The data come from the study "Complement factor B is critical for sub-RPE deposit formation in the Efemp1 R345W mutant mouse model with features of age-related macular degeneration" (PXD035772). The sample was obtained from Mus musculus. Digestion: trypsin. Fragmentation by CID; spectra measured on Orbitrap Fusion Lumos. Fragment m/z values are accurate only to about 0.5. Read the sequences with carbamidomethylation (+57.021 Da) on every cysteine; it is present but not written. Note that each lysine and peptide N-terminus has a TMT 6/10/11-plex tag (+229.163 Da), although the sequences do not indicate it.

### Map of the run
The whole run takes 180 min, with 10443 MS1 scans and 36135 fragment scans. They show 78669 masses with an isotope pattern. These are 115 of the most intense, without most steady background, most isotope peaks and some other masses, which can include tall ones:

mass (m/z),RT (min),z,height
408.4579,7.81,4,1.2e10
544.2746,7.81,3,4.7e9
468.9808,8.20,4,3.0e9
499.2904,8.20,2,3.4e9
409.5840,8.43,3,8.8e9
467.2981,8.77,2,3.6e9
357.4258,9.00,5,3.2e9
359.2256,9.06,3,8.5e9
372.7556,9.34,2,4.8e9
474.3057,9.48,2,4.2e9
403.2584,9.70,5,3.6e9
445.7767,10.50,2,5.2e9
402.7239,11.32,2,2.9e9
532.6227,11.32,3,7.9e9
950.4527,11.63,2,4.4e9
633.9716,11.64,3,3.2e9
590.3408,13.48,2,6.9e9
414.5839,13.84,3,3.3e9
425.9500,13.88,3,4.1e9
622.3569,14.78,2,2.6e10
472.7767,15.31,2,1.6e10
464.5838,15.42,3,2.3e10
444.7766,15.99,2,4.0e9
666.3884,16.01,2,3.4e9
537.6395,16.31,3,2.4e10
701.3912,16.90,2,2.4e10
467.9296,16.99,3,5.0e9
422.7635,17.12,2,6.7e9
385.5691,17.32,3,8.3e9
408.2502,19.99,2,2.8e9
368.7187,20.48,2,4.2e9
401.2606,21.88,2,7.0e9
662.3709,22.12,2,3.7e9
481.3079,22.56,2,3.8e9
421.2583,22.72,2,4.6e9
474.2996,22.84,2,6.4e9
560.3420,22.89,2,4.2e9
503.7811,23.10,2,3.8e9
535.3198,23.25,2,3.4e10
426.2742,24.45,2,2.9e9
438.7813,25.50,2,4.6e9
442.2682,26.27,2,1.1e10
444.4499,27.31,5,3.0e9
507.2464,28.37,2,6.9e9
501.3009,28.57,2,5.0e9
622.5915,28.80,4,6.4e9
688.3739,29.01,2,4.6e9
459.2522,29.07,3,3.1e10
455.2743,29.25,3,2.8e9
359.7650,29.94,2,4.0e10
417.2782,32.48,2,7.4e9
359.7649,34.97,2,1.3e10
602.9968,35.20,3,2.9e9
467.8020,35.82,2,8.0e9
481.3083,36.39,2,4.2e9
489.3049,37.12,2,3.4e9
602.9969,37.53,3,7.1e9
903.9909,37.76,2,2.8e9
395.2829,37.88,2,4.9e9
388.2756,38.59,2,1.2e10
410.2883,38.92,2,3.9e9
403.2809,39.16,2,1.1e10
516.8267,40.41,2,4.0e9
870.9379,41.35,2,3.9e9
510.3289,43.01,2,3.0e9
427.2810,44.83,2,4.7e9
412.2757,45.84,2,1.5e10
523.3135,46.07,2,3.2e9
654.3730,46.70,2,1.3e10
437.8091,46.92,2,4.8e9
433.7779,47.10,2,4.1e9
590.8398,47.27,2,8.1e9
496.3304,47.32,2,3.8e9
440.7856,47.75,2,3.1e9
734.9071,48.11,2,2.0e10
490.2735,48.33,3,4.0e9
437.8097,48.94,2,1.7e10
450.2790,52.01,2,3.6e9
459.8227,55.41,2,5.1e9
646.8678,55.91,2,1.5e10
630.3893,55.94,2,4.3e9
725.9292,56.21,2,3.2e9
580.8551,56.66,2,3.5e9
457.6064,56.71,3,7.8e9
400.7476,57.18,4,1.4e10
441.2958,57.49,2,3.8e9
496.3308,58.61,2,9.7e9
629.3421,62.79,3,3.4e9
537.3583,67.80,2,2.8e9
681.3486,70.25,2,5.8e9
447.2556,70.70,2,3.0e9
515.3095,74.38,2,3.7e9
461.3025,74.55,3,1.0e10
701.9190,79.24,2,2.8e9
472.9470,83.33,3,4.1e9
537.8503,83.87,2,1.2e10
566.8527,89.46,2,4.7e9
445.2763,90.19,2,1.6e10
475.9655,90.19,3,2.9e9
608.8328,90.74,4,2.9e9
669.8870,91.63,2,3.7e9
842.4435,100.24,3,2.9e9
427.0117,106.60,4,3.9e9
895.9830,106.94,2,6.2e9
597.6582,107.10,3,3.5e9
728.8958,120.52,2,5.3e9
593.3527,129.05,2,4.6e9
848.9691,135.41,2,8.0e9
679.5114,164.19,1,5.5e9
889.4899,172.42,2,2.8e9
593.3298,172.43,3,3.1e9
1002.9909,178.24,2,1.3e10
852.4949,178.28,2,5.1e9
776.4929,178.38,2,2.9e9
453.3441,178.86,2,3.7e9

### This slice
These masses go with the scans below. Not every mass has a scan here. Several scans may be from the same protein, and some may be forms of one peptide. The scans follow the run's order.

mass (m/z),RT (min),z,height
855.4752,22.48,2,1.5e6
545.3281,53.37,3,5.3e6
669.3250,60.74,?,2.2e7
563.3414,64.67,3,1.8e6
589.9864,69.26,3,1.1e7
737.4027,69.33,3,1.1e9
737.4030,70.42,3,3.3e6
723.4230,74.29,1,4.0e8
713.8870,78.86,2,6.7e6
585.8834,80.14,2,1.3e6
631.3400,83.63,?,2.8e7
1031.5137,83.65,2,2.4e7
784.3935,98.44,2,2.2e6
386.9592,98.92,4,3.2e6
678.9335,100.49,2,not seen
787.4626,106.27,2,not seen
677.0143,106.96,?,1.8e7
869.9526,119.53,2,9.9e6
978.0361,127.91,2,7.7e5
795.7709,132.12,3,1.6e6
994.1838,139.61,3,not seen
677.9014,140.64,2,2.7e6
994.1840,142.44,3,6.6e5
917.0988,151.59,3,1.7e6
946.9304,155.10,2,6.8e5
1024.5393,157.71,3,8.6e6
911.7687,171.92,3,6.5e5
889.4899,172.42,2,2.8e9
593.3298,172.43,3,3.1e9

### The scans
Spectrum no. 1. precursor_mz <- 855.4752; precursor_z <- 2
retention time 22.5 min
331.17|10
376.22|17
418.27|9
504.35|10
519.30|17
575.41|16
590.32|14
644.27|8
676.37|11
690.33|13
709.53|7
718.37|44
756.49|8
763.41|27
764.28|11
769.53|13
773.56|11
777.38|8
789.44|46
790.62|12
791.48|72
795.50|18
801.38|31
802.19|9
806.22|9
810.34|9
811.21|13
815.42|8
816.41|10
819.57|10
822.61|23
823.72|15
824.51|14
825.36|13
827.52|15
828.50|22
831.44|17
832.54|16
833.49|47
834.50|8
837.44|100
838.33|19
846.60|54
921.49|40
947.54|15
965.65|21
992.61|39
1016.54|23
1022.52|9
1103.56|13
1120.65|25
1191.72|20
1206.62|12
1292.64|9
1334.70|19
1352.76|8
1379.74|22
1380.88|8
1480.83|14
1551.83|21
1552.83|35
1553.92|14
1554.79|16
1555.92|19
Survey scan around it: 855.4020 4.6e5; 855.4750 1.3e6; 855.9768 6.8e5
Candidate: TSTAQAGTSTAQK
Confidence in the match: 0.99
Source protein: Interferon-activable protein 204 (Ifi204, P0DOV2) (or a close relative)
Annotated peaks: 376.22 (y(1)); 504.35 (y(2)); 575.41 (y(3)); 676.37 (y(4)); 763.41 (y(5)); 921.49 (y(7)); 992.61 (y(8)); 1120.65 (y(9)); 1191.72 (y(10)); 1292.64 (y(11)); 1379.74 (y(12)); 331.17 (b(1)); 418.27 (b(2)); 519.30 (b(3)); 590.32 (b(4)); 718.37 (b(5)); 789.44 (b(6)); 947.54 (b(8)); 1206.62 (b(11)); 1334.70 (b(12)); 1103.56 (y(9)-NH3); 828.50 (b(7)-H2O); 1016.54 (b(9)-H2O); 690.33 (y(12)++ or a(5)); 846.60 (p-H2O++); 764.28 (y(5) isotope); 790.62 (b(6) isotope); 1380.88 (y(12) isotope)

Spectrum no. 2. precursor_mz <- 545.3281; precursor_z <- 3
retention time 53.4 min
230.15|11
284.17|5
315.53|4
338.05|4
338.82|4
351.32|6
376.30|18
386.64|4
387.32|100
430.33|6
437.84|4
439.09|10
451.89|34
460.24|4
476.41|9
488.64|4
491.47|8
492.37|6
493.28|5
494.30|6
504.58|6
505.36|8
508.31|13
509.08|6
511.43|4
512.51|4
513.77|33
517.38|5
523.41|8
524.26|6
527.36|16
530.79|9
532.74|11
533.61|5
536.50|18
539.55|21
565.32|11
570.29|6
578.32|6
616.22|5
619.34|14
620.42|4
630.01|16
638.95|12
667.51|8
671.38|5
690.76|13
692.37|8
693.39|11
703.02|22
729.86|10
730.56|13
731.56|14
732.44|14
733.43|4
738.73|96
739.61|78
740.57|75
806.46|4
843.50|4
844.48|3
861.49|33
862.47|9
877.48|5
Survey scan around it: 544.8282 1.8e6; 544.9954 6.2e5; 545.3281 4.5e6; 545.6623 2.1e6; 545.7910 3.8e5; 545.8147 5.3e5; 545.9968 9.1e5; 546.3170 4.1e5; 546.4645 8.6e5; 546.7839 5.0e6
Candidate: AKDELNEK
Confidence in the match: 0.99
Source protein: Retinaldehyde-binding protein 1 (Rlbp1, Q9Z275)
Annotated peaks: 376.30 (y(1)); 505.36 (y(2)); 619.34 (y(3)); 861.49 (y(5)); 667.51 (y(7)++); 387.32 (b(3)++); 451.89 (b(4)++); 508.31 (b(5)++); 565.32 (b(6)++); 630.01 (b(7)++); 539.55 (p-H2O+++); 620.42 (y(3) isotope); 862.47 (y(5) isotope)

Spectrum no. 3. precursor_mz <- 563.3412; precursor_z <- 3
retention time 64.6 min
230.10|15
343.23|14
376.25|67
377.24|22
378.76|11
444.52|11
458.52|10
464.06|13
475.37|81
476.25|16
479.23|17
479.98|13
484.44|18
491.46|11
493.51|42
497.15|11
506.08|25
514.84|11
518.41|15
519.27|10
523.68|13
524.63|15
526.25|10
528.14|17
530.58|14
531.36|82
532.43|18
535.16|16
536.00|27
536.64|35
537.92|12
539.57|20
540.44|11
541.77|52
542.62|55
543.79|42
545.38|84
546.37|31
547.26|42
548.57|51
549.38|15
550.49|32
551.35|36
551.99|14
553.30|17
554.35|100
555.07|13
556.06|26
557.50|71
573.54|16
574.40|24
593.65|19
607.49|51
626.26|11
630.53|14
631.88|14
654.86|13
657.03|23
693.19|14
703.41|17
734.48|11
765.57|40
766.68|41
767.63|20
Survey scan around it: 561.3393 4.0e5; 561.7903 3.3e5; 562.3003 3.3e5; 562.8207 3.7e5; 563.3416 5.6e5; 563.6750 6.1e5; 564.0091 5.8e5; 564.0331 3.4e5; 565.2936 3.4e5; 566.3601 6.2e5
Candidate: RIQEAGTEVVK
Confidence in the match: 0.98
Source protein: Malate dehydrogenase, mitochondrial (Mdh2, P08249)
Annotated peaks: 376.25 (y(1)); 475.37 (y(2)); 574.40 (y(3)); 703.41 (y(4)); 531.36 (y(8)++); 378.76 (b(4)++); 493.51 (b(7)++); 607.49 (b(9)++); 657.03 (b(10)++); 557.50 (p-H2O+++); 377.24 (y(1) isotope); 476.25 (y(2) isotope)

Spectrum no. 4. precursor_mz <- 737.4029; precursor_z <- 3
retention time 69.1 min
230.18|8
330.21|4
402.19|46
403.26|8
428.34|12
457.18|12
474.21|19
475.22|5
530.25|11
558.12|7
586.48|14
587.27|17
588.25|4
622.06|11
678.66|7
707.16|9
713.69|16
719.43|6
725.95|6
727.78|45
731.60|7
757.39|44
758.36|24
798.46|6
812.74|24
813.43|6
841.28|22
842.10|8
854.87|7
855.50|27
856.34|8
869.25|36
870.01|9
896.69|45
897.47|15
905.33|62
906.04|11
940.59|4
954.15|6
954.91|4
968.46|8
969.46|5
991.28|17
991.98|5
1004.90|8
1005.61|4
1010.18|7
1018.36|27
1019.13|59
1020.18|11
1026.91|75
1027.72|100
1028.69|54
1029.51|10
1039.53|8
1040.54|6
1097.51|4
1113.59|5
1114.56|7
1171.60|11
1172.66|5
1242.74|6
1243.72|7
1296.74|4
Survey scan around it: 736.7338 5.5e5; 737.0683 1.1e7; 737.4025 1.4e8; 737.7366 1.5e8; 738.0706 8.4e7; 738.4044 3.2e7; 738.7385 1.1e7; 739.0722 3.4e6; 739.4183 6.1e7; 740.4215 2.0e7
Candidate: GDQGPNGLAGKP(ox)GLP(ox)GER
Confidence in the match: 0.70
Source protein: Collagen alpha-2(VIII) chain (Col8a2, P25318), if the peptide is right
Annotated peaks: 474.21 (y(4)); 757.39 (y(7)); 1114.56 (y(8)); 1171.60 (y(9)); 586.48 (y(9)++); 1242.74 (y(10)); 622.06 (y(10)++); 678.66 (y(11)++); 707.16 (y(12)++); 841.28 (y(15)++); 905.33 (y(16)++); 402.19 (b(2)); 530.25 (b(3)); 798.46 (b(6)); 855.50 (b(7)); 428.34 (b(7)++); 968.46 (b(8)); 1039.53 (b(9)); 727.78 (b(11)++); 869.25 (b(14)++); 1018.36 (b(17)++); 457.18 (y(4)-NH3); 1097.51 (y(8)-NH3); 587.27 (y(5) or b(4)); 812.74 (y(14)++ or b(13)++); 731.60 (p-H2O+++); 403.26 (b(2) isotope); 475.22 (y(4) isotope); 758.36 (y(7) isotope); 856.34 (b(7) isotope); 969.46 (b(8) isotope); 1040.54 (b(9) isotope); 1172.66 (y(9) isotope)

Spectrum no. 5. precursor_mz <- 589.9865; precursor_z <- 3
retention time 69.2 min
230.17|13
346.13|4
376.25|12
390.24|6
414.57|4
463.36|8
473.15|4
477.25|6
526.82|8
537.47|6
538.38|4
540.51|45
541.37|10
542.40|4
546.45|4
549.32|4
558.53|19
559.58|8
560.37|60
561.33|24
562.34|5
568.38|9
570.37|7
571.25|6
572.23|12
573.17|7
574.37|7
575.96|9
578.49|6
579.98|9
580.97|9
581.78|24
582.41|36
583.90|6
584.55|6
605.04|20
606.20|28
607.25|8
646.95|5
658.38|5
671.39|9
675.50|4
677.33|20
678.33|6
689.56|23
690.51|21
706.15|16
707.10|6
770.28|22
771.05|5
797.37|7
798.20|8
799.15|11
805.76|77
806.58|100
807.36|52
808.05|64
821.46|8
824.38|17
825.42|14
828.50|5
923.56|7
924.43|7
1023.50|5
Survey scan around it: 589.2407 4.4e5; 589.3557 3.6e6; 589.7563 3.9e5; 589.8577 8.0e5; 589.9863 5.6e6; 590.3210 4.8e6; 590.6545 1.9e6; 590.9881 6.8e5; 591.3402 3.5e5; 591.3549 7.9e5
Candidate: CSEAFVREPSK
Confidence in the match: 0.99
Source protein: Carnitine O-palmitoyltransferase 2, mitochondrial (Cpt2, P52825)
Annotated peaks: 376.25 (y(1)); 463.36 (y(2)); 560.37 (y(3)); 546.45 (y(7)++); 581.78 (y(8)++); 390.24 (b(1)); 477.25 (b(2)); 606.20 (b(3)); 677.33 (b(4)); 824.38 (b(5)); 923.56 (b(6)); 540.51 (b(7)++); 605.04 (b(8)++); 671.39 (y(4)-H2O); 828.50 (y(5)-NH3); 561.33 (y(3) isotope); 607.25 (b(3) isotope); 678.33 (b(4) isotope)

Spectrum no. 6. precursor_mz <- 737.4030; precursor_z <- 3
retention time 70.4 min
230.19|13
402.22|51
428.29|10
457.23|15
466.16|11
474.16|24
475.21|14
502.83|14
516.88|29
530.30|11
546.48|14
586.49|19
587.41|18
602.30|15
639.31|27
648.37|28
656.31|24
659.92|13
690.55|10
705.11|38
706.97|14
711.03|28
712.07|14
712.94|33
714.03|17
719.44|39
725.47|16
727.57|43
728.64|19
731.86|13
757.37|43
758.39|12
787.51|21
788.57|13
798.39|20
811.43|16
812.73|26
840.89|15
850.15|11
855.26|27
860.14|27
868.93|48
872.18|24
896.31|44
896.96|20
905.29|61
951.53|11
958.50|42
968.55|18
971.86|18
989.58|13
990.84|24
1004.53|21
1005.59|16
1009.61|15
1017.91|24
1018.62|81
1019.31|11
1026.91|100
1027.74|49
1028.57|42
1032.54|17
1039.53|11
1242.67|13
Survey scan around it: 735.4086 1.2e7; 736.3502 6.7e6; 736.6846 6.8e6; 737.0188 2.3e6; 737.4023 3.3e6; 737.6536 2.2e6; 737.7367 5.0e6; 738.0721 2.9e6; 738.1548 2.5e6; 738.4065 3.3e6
Candidate: GDQGPNGLAGKP(ox)GLP(ox)GER
Confidence in the match: 0.70
Source protein: Collagen alpha-2(VIII) chain (Col8a2, P25318), if the peptide is right
Annotated peaks: 474.16 (y(4)); 757.37 (y(7)); 586.49 (y(9)++); 1242.67 (y(10)); 706.97 (y(12)++); 840.89 (y(15)++); 905.29 (y(16)++); 402.22 (b(2)); 530.30 (b(3)); 798.39 (b(6)); 855.26 (b(7)); 968.55 (b(8)); 1039.53 (b(9)); 727.57 (b(11)++); 868.93 (b(14)++); 1018.62 (b(17)++); 457.23 (y(4)-NH3); 951.53 (b(8)-NH3); 860.14 (b(14)-H2O++); 1009.61 (b(17)-H2O++); 656.31 (a(5)); 812.73 (y(14)++ or b(13)++); 758.39 (y(7) isotope)

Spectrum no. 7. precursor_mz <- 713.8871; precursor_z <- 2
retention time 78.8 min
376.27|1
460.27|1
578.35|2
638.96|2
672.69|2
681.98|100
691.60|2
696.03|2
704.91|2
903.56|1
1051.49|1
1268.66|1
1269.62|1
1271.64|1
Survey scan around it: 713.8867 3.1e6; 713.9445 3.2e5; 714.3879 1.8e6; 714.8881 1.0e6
Candidate: TEM(ox)EIAMK
Confidence in the match: 0.90
Source protein: RUN and FYVE domain-containing protein 1 (Rufy1, Q8BIJ7)
Annotated peaks: 376.27 (y(1)); 578.35 (y(3)); 691.60 (y(4)); 460.27 (b(2)); 1051.49 (b(7)); 704.91 (p-H2O++)

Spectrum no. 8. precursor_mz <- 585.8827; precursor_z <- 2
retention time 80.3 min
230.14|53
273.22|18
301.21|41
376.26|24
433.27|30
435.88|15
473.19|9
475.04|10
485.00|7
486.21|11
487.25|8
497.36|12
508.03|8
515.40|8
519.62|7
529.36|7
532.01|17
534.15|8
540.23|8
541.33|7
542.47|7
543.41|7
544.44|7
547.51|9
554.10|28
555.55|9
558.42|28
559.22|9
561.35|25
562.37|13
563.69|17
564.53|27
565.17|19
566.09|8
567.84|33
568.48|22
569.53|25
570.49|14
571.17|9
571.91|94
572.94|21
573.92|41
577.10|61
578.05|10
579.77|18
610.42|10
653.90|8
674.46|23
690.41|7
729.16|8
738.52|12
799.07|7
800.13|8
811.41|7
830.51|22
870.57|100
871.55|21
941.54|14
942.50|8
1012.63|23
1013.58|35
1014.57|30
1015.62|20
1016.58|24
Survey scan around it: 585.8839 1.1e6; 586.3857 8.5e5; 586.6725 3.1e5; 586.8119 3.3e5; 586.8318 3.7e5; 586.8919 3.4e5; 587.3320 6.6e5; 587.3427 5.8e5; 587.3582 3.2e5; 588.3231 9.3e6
Candidate: APVLQGK
Confidence in the match: 0.95
Source protein: Zinc finger protein 316 (Znf316, Q6PGE4)
Annotated peaks: 376.26 (y(1)); 433.27 (y(2)); 561.35 (y(3)); 674.46 (y(4)); 870.57 (y(6)); 435.88 (y(6)++); 301.21 (b(1)); 497.36 (b(3)); 610.42 (b(4)); 738.52 (b(5)); 543.41 (y(3)-H2O); 273.22 (a(1)); 577.10 (p-H2O++); 871.55 (y(6) isotope)

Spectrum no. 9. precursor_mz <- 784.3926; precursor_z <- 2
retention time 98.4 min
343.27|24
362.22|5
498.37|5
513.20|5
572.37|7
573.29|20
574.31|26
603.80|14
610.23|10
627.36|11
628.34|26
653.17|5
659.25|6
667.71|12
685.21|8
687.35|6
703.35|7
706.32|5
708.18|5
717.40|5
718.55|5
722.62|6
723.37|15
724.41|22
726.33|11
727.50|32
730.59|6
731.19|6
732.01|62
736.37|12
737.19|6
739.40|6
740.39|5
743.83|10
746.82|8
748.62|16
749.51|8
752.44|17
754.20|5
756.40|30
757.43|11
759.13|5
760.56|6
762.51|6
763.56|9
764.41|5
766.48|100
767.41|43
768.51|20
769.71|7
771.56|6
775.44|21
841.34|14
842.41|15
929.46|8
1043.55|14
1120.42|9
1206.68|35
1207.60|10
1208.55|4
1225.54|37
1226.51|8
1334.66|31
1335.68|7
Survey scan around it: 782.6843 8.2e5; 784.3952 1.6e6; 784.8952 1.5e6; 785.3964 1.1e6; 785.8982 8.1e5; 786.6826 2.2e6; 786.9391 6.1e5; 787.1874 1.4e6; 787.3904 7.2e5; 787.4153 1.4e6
Candidate: IPSTVDSNYQQS
Confidence in the match: 0.99
Source protein: Myotilin (Myot, Q9JIF9)
Annotated peaks: 362.22 (y(3)); 726.33 (y(6)); 841.34 (y(7)); 1225.54 (y(11)); 343.27 (b(1)); 628.34 (b(4)); 727.50 (b(5)); 842.41 (b(6)); 929.46 (b(7)); 1043.55 (b(8)); 1206.68 (b(9)); 1334.66 (b(10)); 775.44 (p-H2O++); 1207.60 (b(9) isotope); 1226.51 (y(11) isotope); 1335.68 (b(10) isotope)

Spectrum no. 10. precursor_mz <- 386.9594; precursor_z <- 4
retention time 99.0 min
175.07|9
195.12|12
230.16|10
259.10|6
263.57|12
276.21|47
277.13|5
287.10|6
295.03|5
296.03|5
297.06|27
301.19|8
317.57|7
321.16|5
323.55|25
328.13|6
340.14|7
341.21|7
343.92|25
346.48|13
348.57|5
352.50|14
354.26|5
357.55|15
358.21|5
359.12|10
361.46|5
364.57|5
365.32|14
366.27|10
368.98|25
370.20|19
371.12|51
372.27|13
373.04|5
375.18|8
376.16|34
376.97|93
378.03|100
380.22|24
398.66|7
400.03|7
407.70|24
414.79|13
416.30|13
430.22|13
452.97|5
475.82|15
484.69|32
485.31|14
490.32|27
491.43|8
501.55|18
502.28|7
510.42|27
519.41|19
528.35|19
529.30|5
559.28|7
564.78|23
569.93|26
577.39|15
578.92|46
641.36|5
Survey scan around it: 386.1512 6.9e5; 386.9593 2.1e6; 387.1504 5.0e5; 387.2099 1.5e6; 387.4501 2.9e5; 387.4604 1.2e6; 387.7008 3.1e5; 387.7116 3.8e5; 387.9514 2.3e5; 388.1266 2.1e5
Candidate: FLSHW(kyn)DHITR
Confidence in the match: 0.90
Source protein: Enoyl-CoA hydratase, mitochondrial (Echs1, Q8BH95)
Annotated peaks: 175.07 (y(1)); 276.21 (y(2)); 641.36 (y(5)); 321.16 (y(5)++); 416.30 (y(6)++); 484.69 (y(7)++); 528.35 (y(8)++); 490.32 (b(2)); 577.39 (b(3)); 452.97 (b(5)++); 510.42 (b(6)++); 578.92 (b(7)++); 491.43 (b(2) isotope)

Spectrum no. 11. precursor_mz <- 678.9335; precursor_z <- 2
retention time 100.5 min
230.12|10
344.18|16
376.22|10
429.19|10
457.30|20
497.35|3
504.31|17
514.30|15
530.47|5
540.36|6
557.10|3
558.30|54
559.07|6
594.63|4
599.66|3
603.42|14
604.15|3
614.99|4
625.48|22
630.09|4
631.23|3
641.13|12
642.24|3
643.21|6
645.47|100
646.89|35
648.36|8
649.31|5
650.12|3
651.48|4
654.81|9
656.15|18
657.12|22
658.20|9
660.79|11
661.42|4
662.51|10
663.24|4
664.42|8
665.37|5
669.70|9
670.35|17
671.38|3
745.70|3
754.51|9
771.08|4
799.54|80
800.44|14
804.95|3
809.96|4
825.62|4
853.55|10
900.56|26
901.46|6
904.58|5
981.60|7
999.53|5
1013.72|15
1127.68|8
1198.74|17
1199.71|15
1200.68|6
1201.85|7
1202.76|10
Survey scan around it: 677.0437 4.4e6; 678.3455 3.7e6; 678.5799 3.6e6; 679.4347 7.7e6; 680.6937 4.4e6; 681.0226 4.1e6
Candidate: NLTPVVQK
Confidence in the match: 0.99
Source protein: Lysosome-associated membrane glycoprotein 2 (Lamp2, P17047)
Annotated peaks: 376.22 (y(1)); 504.31 (y(2)); 603.42 (y(3)); 799.54 (y(5)); 900.56 (y(6)); 1013.72 (y(7)); 344.18 (b(1)); 457.30 (b(2)); 558.30 (b(3)); 754.51 (b(5)); 853.55 (b(6)); 981.60 (b(7)); 540.36 (b(3)-H2O); 429.19 (a(2)); 530.47 (a(3)); 825.62 (a(6)); 800.44 (y(5) isotope); 901.46 (y(6) isotope)

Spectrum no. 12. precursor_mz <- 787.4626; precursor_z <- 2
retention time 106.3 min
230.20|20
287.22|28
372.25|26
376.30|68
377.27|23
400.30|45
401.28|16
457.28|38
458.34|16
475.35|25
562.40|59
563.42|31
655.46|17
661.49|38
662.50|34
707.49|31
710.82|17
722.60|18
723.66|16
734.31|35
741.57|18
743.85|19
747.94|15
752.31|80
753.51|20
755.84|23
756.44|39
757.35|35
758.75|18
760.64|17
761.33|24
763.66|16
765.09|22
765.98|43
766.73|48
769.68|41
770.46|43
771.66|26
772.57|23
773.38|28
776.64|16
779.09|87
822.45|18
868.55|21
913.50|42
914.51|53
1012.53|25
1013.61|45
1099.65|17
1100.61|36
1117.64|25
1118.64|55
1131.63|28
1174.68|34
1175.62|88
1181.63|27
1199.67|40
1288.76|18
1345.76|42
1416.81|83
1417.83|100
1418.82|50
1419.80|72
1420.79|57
Candidate: GLGPTEEVSVK
Confidence in the match: 0.99
Source protein: Rap guanine nucleotide exchange factor (GEF) 6 (Rapgef6, Q5NCJ1)
Annotated peaks: 376.30 (y(1)); 475.35 (y(2)); 562.40 (y(3)); 661.49 (y(4)); 1117.64 (y(8)); 1174.68 (y(9)); 287.22 (b(1)); 400.30 (b(2)); 457.28 (b(3)); 655.46 (b(5)); 913.50 (b(7)); 1012.53 (b(8)); 1099.65 (b(9)); 372.25 (a(2)); 377.27 (y(1) isotope); 401.28 (b(2) isotope)

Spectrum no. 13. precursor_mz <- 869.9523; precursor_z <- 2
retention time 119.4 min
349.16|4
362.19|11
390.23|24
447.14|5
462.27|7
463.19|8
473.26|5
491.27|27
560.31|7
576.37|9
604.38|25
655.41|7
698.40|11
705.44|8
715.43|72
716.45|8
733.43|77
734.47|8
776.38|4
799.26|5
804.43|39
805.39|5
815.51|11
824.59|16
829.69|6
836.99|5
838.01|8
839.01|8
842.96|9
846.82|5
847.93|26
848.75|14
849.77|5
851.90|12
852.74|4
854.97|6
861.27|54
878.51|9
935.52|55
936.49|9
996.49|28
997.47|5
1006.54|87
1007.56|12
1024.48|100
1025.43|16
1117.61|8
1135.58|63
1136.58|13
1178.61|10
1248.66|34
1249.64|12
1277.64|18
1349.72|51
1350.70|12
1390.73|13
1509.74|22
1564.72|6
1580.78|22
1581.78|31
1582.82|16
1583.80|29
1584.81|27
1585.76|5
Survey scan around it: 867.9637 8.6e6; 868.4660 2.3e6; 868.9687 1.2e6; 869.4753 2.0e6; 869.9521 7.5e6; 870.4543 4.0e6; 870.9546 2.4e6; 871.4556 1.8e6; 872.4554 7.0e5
Candidate: CTIEAGYPGVLSSR
Confidence in the match: 0.99
Source protein: Retinaldehyde-binding protein 1 (Rlbp1, Q9Z275)
Annotated peaks: 349.16 (y(3)); 462.27 (y(4)); 715.43 (y(7)); 878.51 (y(8)); 935.52 (y(9)); 1006.54 (y(10)); 1135.58 (y(11)); 1248.66 (y(12)); 1349.72 (y(13)); 390.23 (b(1)); 491.27 (b(2)); 604.38 (b(3)); 733.43 (b(4)); 804.43 (b(5)); 1024.48 (b(7)); 1178.61 (b(9)); 1277.64 (b(10)); 1390.73 (b(11)); 1564.72 (b(13)); 698.40 (y(7)-NH3); 1117.61 (y(11)-H2O); 473.26 (b(2)-H2O); 362.19 (a(1)); 463.19 (a(2)); 576.37 (a(3)); 705.44 (a(4)); 776.38 (a(5)); 996.49 (a(7)); 861.27 (p-H2O++); 716.45 (y(7) isotope); 734.47 (b(4) isotope); 805.39 (b(5) isotope); 936.49 (y(9) isotope); 1007.56 (y(10) isotope); 1025.43 (b(7) isotope); 1136.58 (y(11) isotope); 1249.64 (y(12) isotope); 1350.70 (y(13) isotope)

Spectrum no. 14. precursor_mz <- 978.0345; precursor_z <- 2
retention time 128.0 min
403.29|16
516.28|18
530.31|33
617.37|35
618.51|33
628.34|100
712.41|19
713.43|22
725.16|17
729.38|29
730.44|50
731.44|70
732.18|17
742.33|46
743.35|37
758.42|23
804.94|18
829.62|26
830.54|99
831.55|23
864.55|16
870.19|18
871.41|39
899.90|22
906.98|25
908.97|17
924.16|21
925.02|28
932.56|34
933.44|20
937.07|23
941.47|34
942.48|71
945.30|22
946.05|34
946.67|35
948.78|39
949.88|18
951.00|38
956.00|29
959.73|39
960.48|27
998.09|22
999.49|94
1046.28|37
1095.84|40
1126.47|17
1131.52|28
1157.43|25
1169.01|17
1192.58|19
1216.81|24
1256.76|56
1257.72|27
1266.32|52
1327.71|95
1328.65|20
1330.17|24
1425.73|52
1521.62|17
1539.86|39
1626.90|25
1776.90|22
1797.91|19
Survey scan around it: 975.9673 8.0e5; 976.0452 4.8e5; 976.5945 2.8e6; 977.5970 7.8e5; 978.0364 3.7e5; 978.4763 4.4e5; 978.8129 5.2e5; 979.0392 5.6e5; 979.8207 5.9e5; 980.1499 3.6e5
Candidate: VSPDAPLQCVEGPK
Confidence in the match: 0.70
Source protein: Collagen alpha-1(XVI) chain (Col16a1, Q8BLX7), if the peptide is right
Annotated peaks: 530.31 (y(3)); 758.42 (y(5)); 1256.76 (y(9)); 1327.71 (y(10)); 1539.86 (y(12)); 1626.90 (y(13)); 628.34 (b(4)); 1425.73 (b(11)); 804.94 (y(13)-H2O++); 1257.72 (y(9) isotope); 1328.65 (y(10) isotope)

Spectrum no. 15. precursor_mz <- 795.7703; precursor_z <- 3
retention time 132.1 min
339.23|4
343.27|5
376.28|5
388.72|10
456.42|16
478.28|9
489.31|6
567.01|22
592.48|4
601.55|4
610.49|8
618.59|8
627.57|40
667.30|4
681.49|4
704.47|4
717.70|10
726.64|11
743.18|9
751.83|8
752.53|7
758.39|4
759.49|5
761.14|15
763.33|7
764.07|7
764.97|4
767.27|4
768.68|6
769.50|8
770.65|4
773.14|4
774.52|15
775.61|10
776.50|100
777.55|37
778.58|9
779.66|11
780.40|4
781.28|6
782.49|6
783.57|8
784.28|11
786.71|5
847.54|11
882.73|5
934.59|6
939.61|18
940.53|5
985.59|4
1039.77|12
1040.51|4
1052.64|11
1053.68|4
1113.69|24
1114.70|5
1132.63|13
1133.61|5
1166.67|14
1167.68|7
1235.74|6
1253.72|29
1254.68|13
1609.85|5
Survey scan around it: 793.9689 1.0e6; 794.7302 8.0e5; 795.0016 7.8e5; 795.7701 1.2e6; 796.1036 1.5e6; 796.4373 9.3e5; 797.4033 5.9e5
Candidate: IIPQEELNSPTSAPSSEK
Confidence in the match: 0.99
Source protein: Membrane-associated guanylate kinase, WW and PDZ domain-containing protein 2 (Magi2, Q9WVQ1)
Annotated peaks: 376.28 (y(1)); 592.48 (y(3)); 776.50 (y(5)); 388.72 (y(5)++); 847.54 (y(6)); 934.59 (y(7)); 1132.63 (y(9)); 567.01 (y(9)++); 610.49 (y(10)++); 343.27 (b(1)); 456.42 (b(2)); 681.49 (b(4)); 939.61 (b(6)); 1052.64 (b(7)); 1166.67 (b(8)); 1253.72 (b(9)); 627.57 (b(9)++); 726.64 (b(11)++); 1609.85 (b(13)); 758.39 (y(5)-H2O); 759.49 (y(5)-NH3); 779.66 (y(13)-H2O++); 1235.74 (b(9)-H2O); 717.70 (b(11)-H2O++); 761.14 (b(12)-H2O++); 777.55 (y(5) isotope); 940.53 (b(6) isotope); 1053.68 (b(7) isotope); 1133.61 (y(9) isotope); 1167.68 (b(8) isotope); 1254.68 (b(9) isotope)

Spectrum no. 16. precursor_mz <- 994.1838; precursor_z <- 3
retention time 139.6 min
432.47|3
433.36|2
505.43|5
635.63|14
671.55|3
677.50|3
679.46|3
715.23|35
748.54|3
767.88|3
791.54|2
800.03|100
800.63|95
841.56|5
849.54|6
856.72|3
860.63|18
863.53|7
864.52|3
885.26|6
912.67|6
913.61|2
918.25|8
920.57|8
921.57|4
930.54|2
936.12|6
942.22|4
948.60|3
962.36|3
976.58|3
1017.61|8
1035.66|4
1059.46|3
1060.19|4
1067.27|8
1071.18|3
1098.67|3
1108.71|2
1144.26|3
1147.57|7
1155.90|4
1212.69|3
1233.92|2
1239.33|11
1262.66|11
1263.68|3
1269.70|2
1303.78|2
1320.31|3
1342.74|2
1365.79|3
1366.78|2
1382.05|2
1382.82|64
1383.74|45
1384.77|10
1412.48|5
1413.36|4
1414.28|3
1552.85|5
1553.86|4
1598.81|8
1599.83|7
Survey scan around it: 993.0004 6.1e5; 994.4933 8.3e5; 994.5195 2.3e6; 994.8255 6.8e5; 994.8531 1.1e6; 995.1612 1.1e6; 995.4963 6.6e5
Candidate: GDIGVGIAGENGLP(ox)GP(ox)P(ox)GPQGPP(ox)GYGK
Confidence in the match: 0.25
Other candidates: GDIGVGIAGENGLP(ox)GPP(ox)GP(ox)QGPP(ox)GYGK - 0.10
Source protein: Collagen alpha-1(XVI) chain (Col16a1, Q8BLX7), if the peptide is right
Annotated peaks, taking the likeliest candidate: 863.53 (y(6)); 920.57 (y(7)); 715.23 (y(12)++); 1598.81 (y(14)); 800.03 (y(14)++); 856.72 (y(15)++); 885.26 (y(16)++); 942.22 (y(17)++); 1233.92 (y(24)++); 671.55 (b(5)); 841.56 (b(7)); 912.67 (b(8)); 1098.67 (b(10)); 1212.69 (b(11)); 1269.70 (b(12)); 635.63 (b(12)++); 1382.82 (b(13)); 1552.85 (b(15)); 918.25 (b(18)++); 1365.79 (b(13)-NH3); 864.52 (y(6) isotope); 913.61 (b(8) isotope); 921.57 (y(7) isotope); 1366.78 (b(13)-NH3 isotope); 1383.74 (b(13) isotope); 1553.86 (b(15) isotope); 1599.83 (y(14) isotope)

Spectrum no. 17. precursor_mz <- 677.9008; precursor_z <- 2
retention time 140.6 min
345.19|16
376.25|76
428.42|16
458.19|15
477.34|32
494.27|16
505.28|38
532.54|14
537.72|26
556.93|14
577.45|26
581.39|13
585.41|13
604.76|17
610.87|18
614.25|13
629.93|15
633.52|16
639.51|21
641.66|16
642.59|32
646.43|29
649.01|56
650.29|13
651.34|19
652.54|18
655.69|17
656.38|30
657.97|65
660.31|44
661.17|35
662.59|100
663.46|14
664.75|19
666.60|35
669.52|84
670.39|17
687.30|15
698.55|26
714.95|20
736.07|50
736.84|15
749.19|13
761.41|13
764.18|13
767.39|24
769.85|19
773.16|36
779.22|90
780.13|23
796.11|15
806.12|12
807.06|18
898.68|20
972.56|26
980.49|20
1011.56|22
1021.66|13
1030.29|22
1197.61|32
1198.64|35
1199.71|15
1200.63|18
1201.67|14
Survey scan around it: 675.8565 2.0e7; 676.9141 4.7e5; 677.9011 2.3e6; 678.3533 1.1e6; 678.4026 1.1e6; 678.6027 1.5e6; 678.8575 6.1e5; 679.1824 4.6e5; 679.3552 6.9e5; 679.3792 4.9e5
Candidate: no reliable match

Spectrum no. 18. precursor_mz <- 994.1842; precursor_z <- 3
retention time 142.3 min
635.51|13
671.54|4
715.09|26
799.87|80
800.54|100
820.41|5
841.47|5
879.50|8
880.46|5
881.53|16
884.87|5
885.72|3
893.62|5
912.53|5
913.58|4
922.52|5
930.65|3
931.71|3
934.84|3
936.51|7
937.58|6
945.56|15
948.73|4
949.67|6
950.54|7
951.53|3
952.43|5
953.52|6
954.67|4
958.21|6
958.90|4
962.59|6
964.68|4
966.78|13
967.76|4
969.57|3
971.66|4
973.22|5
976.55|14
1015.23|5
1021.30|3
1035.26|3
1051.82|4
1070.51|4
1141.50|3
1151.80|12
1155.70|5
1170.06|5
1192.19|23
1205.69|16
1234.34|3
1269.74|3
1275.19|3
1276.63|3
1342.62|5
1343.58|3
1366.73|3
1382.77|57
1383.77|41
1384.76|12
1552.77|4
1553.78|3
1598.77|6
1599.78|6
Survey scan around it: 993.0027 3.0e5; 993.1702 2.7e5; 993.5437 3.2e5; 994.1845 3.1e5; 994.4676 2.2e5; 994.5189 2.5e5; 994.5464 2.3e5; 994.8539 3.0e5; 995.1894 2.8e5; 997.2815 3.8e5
Candidate: GDIGVGIAGENGLP(ox)GPP(ox)GPQGP(ox)P(ox)GYGK
Confidence in the match: 0.35
Source protein: Collagen alpha-1(XVI) chain (Col16a1, Q8BLX7), if the peptide is right
Annotated peaks: 879.50 (y(6)); 936.51 (y(7)); 715.09 (y(12)++); 1598.77 (y(14)); 799.87 (y(14)++); 884.87 (y(16)++); 1035.26 (y(19)++); 1070.51 (y(20)++); 671.54 (b(5)); 841.47 (b(7)); 912.53 (b(8)); 969.57 (b(9)); 1269.74 (b(12)); 1382.77 (b(13)); 1552.77 (b(15)); 635.51 (b(12)++ or y(4)-H2O); 880.46 (y(6) isotope); 1383.77 (b(13) isotope); 1553.78 (b(15) isotope); 1599.78 (y(14) isotope)

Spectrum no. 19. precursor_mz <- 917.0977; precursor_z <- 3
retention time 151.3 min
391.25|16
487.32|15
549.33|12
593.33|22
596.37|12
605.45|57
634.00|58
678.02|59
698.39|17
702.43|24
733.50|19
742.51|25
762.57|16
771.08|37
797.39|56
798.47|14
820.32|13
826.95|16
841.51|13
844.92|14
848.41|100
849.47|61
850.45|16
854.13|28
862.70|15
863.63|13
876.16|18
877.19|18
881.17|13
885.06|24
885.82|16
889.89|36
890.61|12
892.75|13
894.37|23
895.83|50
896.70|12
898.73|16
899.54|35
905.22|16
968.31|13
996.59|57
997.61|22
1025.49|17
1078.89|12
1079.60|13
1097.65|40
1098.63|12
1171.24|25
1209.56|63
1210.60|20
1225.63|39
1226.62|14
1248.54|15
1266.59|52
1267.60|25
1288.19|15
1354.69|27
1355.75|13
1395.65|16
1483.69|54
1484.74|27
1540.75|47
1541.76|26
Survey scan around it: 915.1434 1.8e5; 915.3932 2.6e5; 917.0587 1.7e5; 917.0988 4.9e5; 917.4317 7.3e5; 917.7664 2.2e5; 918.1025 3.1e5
Candidate: SVASQFFTQEEGPSIDGM(ox)TTSER
Confidence in the match: 0.99
Source protein: Symplekin (Sympk, Q80X82)
Annotated peaks: 391.25 (y(3)); 593.33 (y(5)); 797.39 (y(7)); 1025.49 (y(9)); 1209.56 (y(11)); 605.45 (y(11)++); 1266.59 (y(12)); 634.00 (y(12)++); 1395.65 (y(13)); 698.39 (y(13)++); 826.95 (y(15)++); 487.32 (b(3)); 702.43 (b(5)); 996.59 (b(7)); 1097.65 (b(8)); 1225.63 (b(9)); 1354.69 (b(10)); 678.02 (b(10)++); 1483.69 (b(11)); 742.51 (b(11)++); 1540.75 (b(12)); 771.08 (b(12)++); 1078.89 (b(18)++); 1288.19 (b(22)++); 894.37 (y(8)-H2O); 596.37 (y(11)-H2O++); 1248.54 (y(12)-H2O); 733.50 (b(11)-H2O++); 854.13 (b(14)-H2O++); 1171.24 (b(20)-H2O++); 798.47 (y(7) isotope); 997.61 (b(7) isotope); 1098.63 (b(8) isotope); 1210.60 (y(11) isotope); 1226.62 (b(9) isotope); 1267.60 (y(12) isotope); 1355.75 (b(10) isotope); 1484.74 (b(11) isotope); 1541.76 (b(12) isotope)

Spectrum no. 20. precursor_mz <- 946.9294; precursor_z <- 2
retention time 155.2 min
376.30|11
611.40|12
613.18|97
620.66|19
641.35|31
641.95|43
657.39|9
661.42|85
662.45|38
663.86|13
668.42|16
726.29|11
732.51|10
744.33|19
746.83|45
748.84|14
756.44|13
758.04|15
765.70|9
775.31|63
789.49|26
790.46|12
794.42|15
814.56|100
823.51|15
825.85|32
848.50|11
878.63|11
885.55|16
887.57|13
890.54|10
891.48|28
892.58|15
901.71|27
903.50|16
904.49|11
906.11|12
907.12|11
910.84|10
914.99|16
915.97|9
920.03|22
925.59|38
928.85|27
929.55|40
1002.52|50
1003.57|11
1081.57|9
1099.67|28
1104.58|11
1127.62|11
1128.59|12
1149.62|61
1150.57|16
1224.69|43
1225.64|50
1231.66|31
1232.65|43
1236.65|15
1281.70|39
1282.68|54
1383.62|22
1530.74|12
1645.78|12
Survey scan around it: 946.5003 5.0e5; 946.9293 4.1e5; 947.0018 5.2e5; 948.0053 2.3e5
Candidate: AGAEGSSNVFSM(ox)FDQT
Confidence in the match: 0.90
Source protein: Myosin regulatory light chain 11 (Myl11, P97457)
Annotated peaks: 657.39 (y(5)); 744.33 (y(6)); 891.48 (y(7)); 1104.58 (y(9)); 789.49 (b(7)); 903.50 (b(8)); 1002.52 (b(9)); 1149.62 (b(10)); 1236.65 (b(11)); 1383.62 (b(12)); 1530.74 (b(13)); 1645.78 (b(14)); 726.29 (y(6)-H2O); 885.55 (b(8)-H2O); 790.46 (b(7) isotope); 892.58 (y(7) isotope); 904.49 (b(8) isotope); 1003.57 (b(9) isotope); 1150.57 (b(10) isotope)

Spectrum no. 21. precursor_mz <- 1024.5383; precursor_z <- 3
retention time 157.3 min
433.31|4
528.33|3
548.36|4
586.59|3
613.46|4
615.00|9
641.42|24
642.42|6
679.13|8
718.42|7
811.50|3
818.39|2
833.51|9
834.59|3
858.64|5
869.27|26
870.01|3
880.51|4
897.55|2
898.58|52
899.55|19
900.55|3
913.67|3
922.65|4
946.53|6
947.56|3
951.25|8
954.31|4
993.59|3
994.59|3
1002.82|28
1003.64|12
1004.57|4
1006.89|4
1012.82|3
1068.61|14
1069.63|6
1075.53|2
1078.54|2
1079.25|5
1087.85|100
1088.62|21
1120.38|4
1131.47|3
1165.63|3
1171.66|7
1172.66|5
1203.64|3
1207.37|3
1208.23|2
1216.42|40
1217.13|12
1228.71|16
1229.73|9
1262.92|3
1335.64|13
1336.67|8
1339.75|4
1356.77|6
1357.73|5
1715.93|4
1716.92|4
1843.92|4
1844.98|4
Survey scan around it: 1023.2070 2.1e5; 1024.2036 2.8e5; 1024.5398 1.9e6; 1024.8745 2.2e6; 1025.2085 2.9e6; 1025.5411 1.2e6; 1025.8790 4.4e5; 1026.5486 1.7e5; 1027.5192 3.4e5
Candidate: GPSGLP(ox)GSP(ox)GPP(ox)GPP(ox)GIQGPAGLDGLDGK
Confidence in the match: 0.70
Source protein: Collagen alpha-1(XVI) chain (Col16a1, Q8BLX7), if the peptide is right
Annotated peaks: 433.31 (y(2)); 548.36 (y(3)); 718.42 (y(5)); 833.51 (y(6)); 946.53 (y(7)); 1003.64 (y(8)); 1171.66 (y(10)); 1228.71 (y(11)); 615.00 (y(11)++); 1356.77 (y(12)); 679.13 (y(12)++); 869.27 (y(16)++); 897.55 (y(17)++); 954.31 (y(18)++); 1002.82 (y(19)++); 1087.85 (y(21)++); 1216.42 (y(24)++); 528.33 (b(4)); 641.42 (b(5)); 811.50 (b(7)); 898.58 (b(8)); 1068.61 (b(10)); 1165.63 (b(11)); 1335.64 (b(13)); 1715.93 (b(17)); 858.64 (b(17)++); 1843.92 (b(18)); 922.65 (b(18)++); 951.25 (b(19)++); 1262.92 (b(26)++); 880.51 (b(8)-H2O); 913.67 (b(18)-H2O++); 613.46 (a(5)); 642.42 (b(5) isotope); 834.59 (y(6) isotope); 899.55 (b(8) isotope); 947.56 (y(7) isotope); 1004.57 (y(8) isotope); 1069.63 (b(10) isotope); 1172.66 (y(10) isotope); 1229.73 (y(11) isotope); 1336.67 (b(13) isotope); 1357.73 (y(12) isotope); 1716.92 (b(17) isotope); 1844.98 (b(18) isotope)

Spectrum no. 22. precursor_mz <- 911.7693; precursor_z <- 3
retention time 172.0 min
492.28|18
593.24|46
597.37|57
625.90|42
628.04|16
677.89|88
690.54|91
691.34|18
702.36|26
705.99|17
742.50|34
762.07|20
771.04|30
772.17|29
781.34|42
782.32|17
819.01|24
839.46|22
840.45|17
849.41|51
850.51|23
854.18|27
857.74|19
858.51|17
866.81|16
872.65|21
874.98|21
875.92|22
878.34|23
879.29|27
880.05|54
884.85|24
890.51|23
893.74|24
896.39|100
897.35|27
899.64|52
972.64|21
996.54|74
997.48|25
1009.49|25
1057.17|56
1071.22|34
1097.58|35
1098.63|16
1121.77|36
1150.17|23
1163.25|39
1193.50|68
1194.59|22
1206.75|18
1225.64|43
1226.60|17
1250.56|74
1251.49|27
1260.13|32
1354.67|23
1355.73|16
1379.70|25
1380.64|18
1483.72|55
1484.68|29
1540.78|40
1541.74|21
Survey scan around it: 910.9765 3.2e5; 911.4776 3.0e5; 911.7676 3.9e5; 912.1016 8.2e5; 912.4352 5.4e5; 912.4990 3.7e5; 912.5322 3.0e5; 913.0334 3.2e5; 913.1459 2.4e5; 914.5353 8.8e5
Relative to scan 19, the neutral mass is about 15.99 Da lighter. Shared peaks include that scan's b(8), b(9), b(10), b(11), b(11)++, b(12), b(12)++ and y(5). Shifted by that mass, divided by the ion's charge: that scan's b(18)++ to 1071.22, y(7) to 781.34, y(9) to 1009.49, y(11) to 1193.50, y(11)++ to 597.37.
Candidate: SVASQFFTQEEGPSIDGMTTSER
Confidence in the match: 0.99
Source protein: Symplekin (Sympk, Q80X82)
Annotated peaks: 492.28 (y(4)); 593.24 (y(5)); 781.34 (y(7)); 896.39 (y(8)); 1009.49 (y(9)); 1193.50 (y(11)); 597.37 (y(11)++); 1250.56 (y(12)); 625.90 (y(12)++); 1379.70 (y(13)); 690.54 (y(13)++); 819.01 (y(15)++); 702.36 (b(5)); 849.41 (b(6)); 996.54 (b(7)); 1097.58 (b(8)); 1225.64 (b(9)); 1354.67 (b(10)); 1483.72 (b(11)); 742.50 (b(11)++); 1540.78 (b(12)); 771.04 (b(12)++); 1071.22 (b(18)++); 1121.77 (b(19)++); 878.34 (y(8)-H2O); 762.07 (b(12)-H2O++); 1163.25 (b(20)-H2O++); 1206.75 (b(21)-H2O++); 782.32 (y(7) isotope); 850.51 (b(6) isotope); 897.35 (y(8) isotope); 997.48 (b(7) isotope); 1098.63 (b(8) isotope); 1194.59 (y(11) isotope); 1226.60 (b(9) isotope); 1251.49 (y(12) isotope); 1355.73 (b(10) isotope); 1380.64 (y(13) isotope); 1484.68 (b(11) isotope); 1541.74 (b(12) isotope)

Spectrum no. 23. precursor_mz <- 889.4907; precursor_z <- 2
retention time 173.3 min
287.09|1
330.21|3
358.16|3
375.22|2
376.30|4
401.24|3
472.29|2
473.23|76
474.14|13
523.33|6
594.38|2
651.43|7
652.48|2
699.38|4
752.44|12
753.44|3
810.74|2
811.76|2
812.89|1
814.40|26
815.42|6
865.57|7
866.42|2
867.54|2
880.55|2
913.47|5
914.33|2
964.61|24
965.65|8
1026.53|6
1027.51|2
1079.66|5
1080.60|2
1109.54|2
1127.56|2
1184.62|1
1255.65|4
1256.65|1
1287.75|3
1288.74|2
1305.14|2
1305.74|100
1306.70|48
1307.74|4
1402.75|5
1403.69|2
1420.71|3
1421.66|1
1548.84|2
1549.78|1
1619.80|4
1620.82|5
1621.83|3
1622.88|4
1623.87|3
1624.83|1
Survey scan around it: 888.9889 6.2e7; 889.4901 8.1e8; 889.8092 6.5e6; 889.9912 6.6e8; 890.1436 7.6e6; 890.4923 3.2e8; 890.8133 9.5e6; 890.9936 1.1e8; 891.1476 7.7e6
Candidate: GADPEDVITGAFK
Confidence in the match: 0.99
Source protein: Myosin regulatory light chain 11 (Myl11, P97457)
Annotated peaks: 376.30 (y(1)); 523.33 (y(2)); 594.38 (y(3)); 651.43 (y(4)); 752.44 (y(5)); 865.57 (y(6)); 964.61 (y(7)); 1079.66 (y(8)); 1305.74 (y(10)); 1420.71 (y(11)); 358.16 (b(2)); 473.23 (b(3)); 699.38 (b(5)); 814.40 (b(6)); 913.47 (b(7)); 1026.53 (b(8)); 1127.56 (b(9)); 1184.62 (b(10)); 1255.65 (b(11)); 1287.75 (y(10)-H2O); 330.21 (a(2)); 880.55 (p-H2O++); 474.14 (b(3) isotope); 652.48 (y(4) isotope); 753.44 (y(5) isotope); 815.42 (b(6) isotope); 866.42 (y(6) isotope); 914.33 (b(7) isotope); 965.65 (y(7) isotope); 1027.51 (b(8) isotope); 1080.60 (y(8) isotope); 1256.65 (b(11) isotope); 1306.70 (y(10) isotope); 1421.66 (y(11) isotope)

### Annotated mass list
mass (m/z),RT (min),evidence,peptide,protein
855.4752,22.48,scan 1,TSTAQAGTSTAQK,Ifi204 (or a close relative)
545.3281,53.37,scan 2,AKDELNEK,Rlbp1
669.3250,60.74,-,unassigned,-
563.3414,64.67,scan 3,RIQEAGTEVVK,Mdh2
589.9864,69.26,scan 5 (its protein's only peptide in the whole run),CSEAFVREPSK,Cpt2 (rests on one peptide)
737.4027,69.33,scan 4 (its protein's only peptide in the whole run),GDQGPNGLAGKP(ox)GLP(ox)GER (uncertain),"Col8a2, if the peptide is right (rests on one peptide)"
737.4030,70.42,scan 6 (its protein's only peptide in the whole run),GDQGPNGLAGKP(ox)GLP(ox)GER (uncertain),"Col8a2, if the peptide is right (rests on one peptide)"
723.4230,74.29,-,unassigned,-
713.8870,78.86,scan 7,TEM(ox)EIAMK,Rufy1
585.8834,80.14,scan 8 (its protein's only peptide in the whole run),APVLQGK,Znf316 (rests on one peptide)
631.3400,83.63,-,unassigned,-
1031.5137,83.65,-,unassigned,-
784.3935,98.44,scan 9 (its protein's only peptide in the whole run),IPSTVDSNYQQS,Myot (rests on one peptide)
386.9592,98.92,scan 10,FLSHW(kyn)DHITR,Echs1
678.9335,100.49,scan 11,NLTPVVQK,Lamp2
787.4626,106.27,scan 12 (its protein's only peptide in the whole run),GLGPTEEVSVK,Rapgef6 (rests on one peptide)
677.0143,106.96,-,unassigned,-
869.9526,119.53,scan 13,CTIEAGYPGVLSSR,Rlbp1
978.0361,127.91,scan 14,VSPDAPLQCVEGPK (uncertain),"Col16a1, if the peptide is right"
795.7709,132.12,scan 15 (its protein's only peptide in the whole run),IIPQEELNSPTSAPSSEK,Magi2 (rests on one peptide)
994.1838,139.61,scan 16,GDIGVGIAGENGLP(ox)GP(ox)P(ox)GPQGPP(ox)GYGK (only a guess),"Col16a1, if the peptide is right"
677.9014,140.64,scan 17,unassigned,-
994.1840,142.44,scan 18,GDIGVGIAGENGLP(ox)GPP(ox)GPQGP(ox)P(ox)GYGK (only a guess),"Col16a1, if the peptide is right"
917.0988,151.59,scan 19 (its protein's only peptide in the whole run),SVASQFFTQEEGPSIDGM(ox)TTSER,Sympk (rests on one peptide)
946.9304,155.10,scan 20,AGAEGSSNVFSM(ox)FDQT,Myl11
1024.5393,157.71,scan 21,GPSGLP(ox)GSP(ox)GPP(ox)GPP(ox)GIQGPAGLDGLDGK (uncertain),"Col16a1, if the peptide is right"
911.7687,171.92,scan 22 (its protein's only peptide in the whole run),SVASQFFTQEEGPSIDGMTTSER,Sympk (rests on one peptide)
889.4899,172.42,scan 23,GADPEDVITGAFK,Myl11
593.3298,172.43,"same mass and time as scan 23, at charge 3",GADPEDVITGAFK,Myl11

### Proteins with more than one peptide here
- Scans 2 and 13: 2 peptides of Retinaldehyde-binding protein 1 (Rlbp1, Q9Z275). These scans cover residues 48-55 and 138-151 of its 317 residues.
- Scans 20 and 23: 2 peptides of Myosin regulatory light chain 11 (Myl11, P97457). These scans cover residues 10-25 and 93-105 of its 169 residues.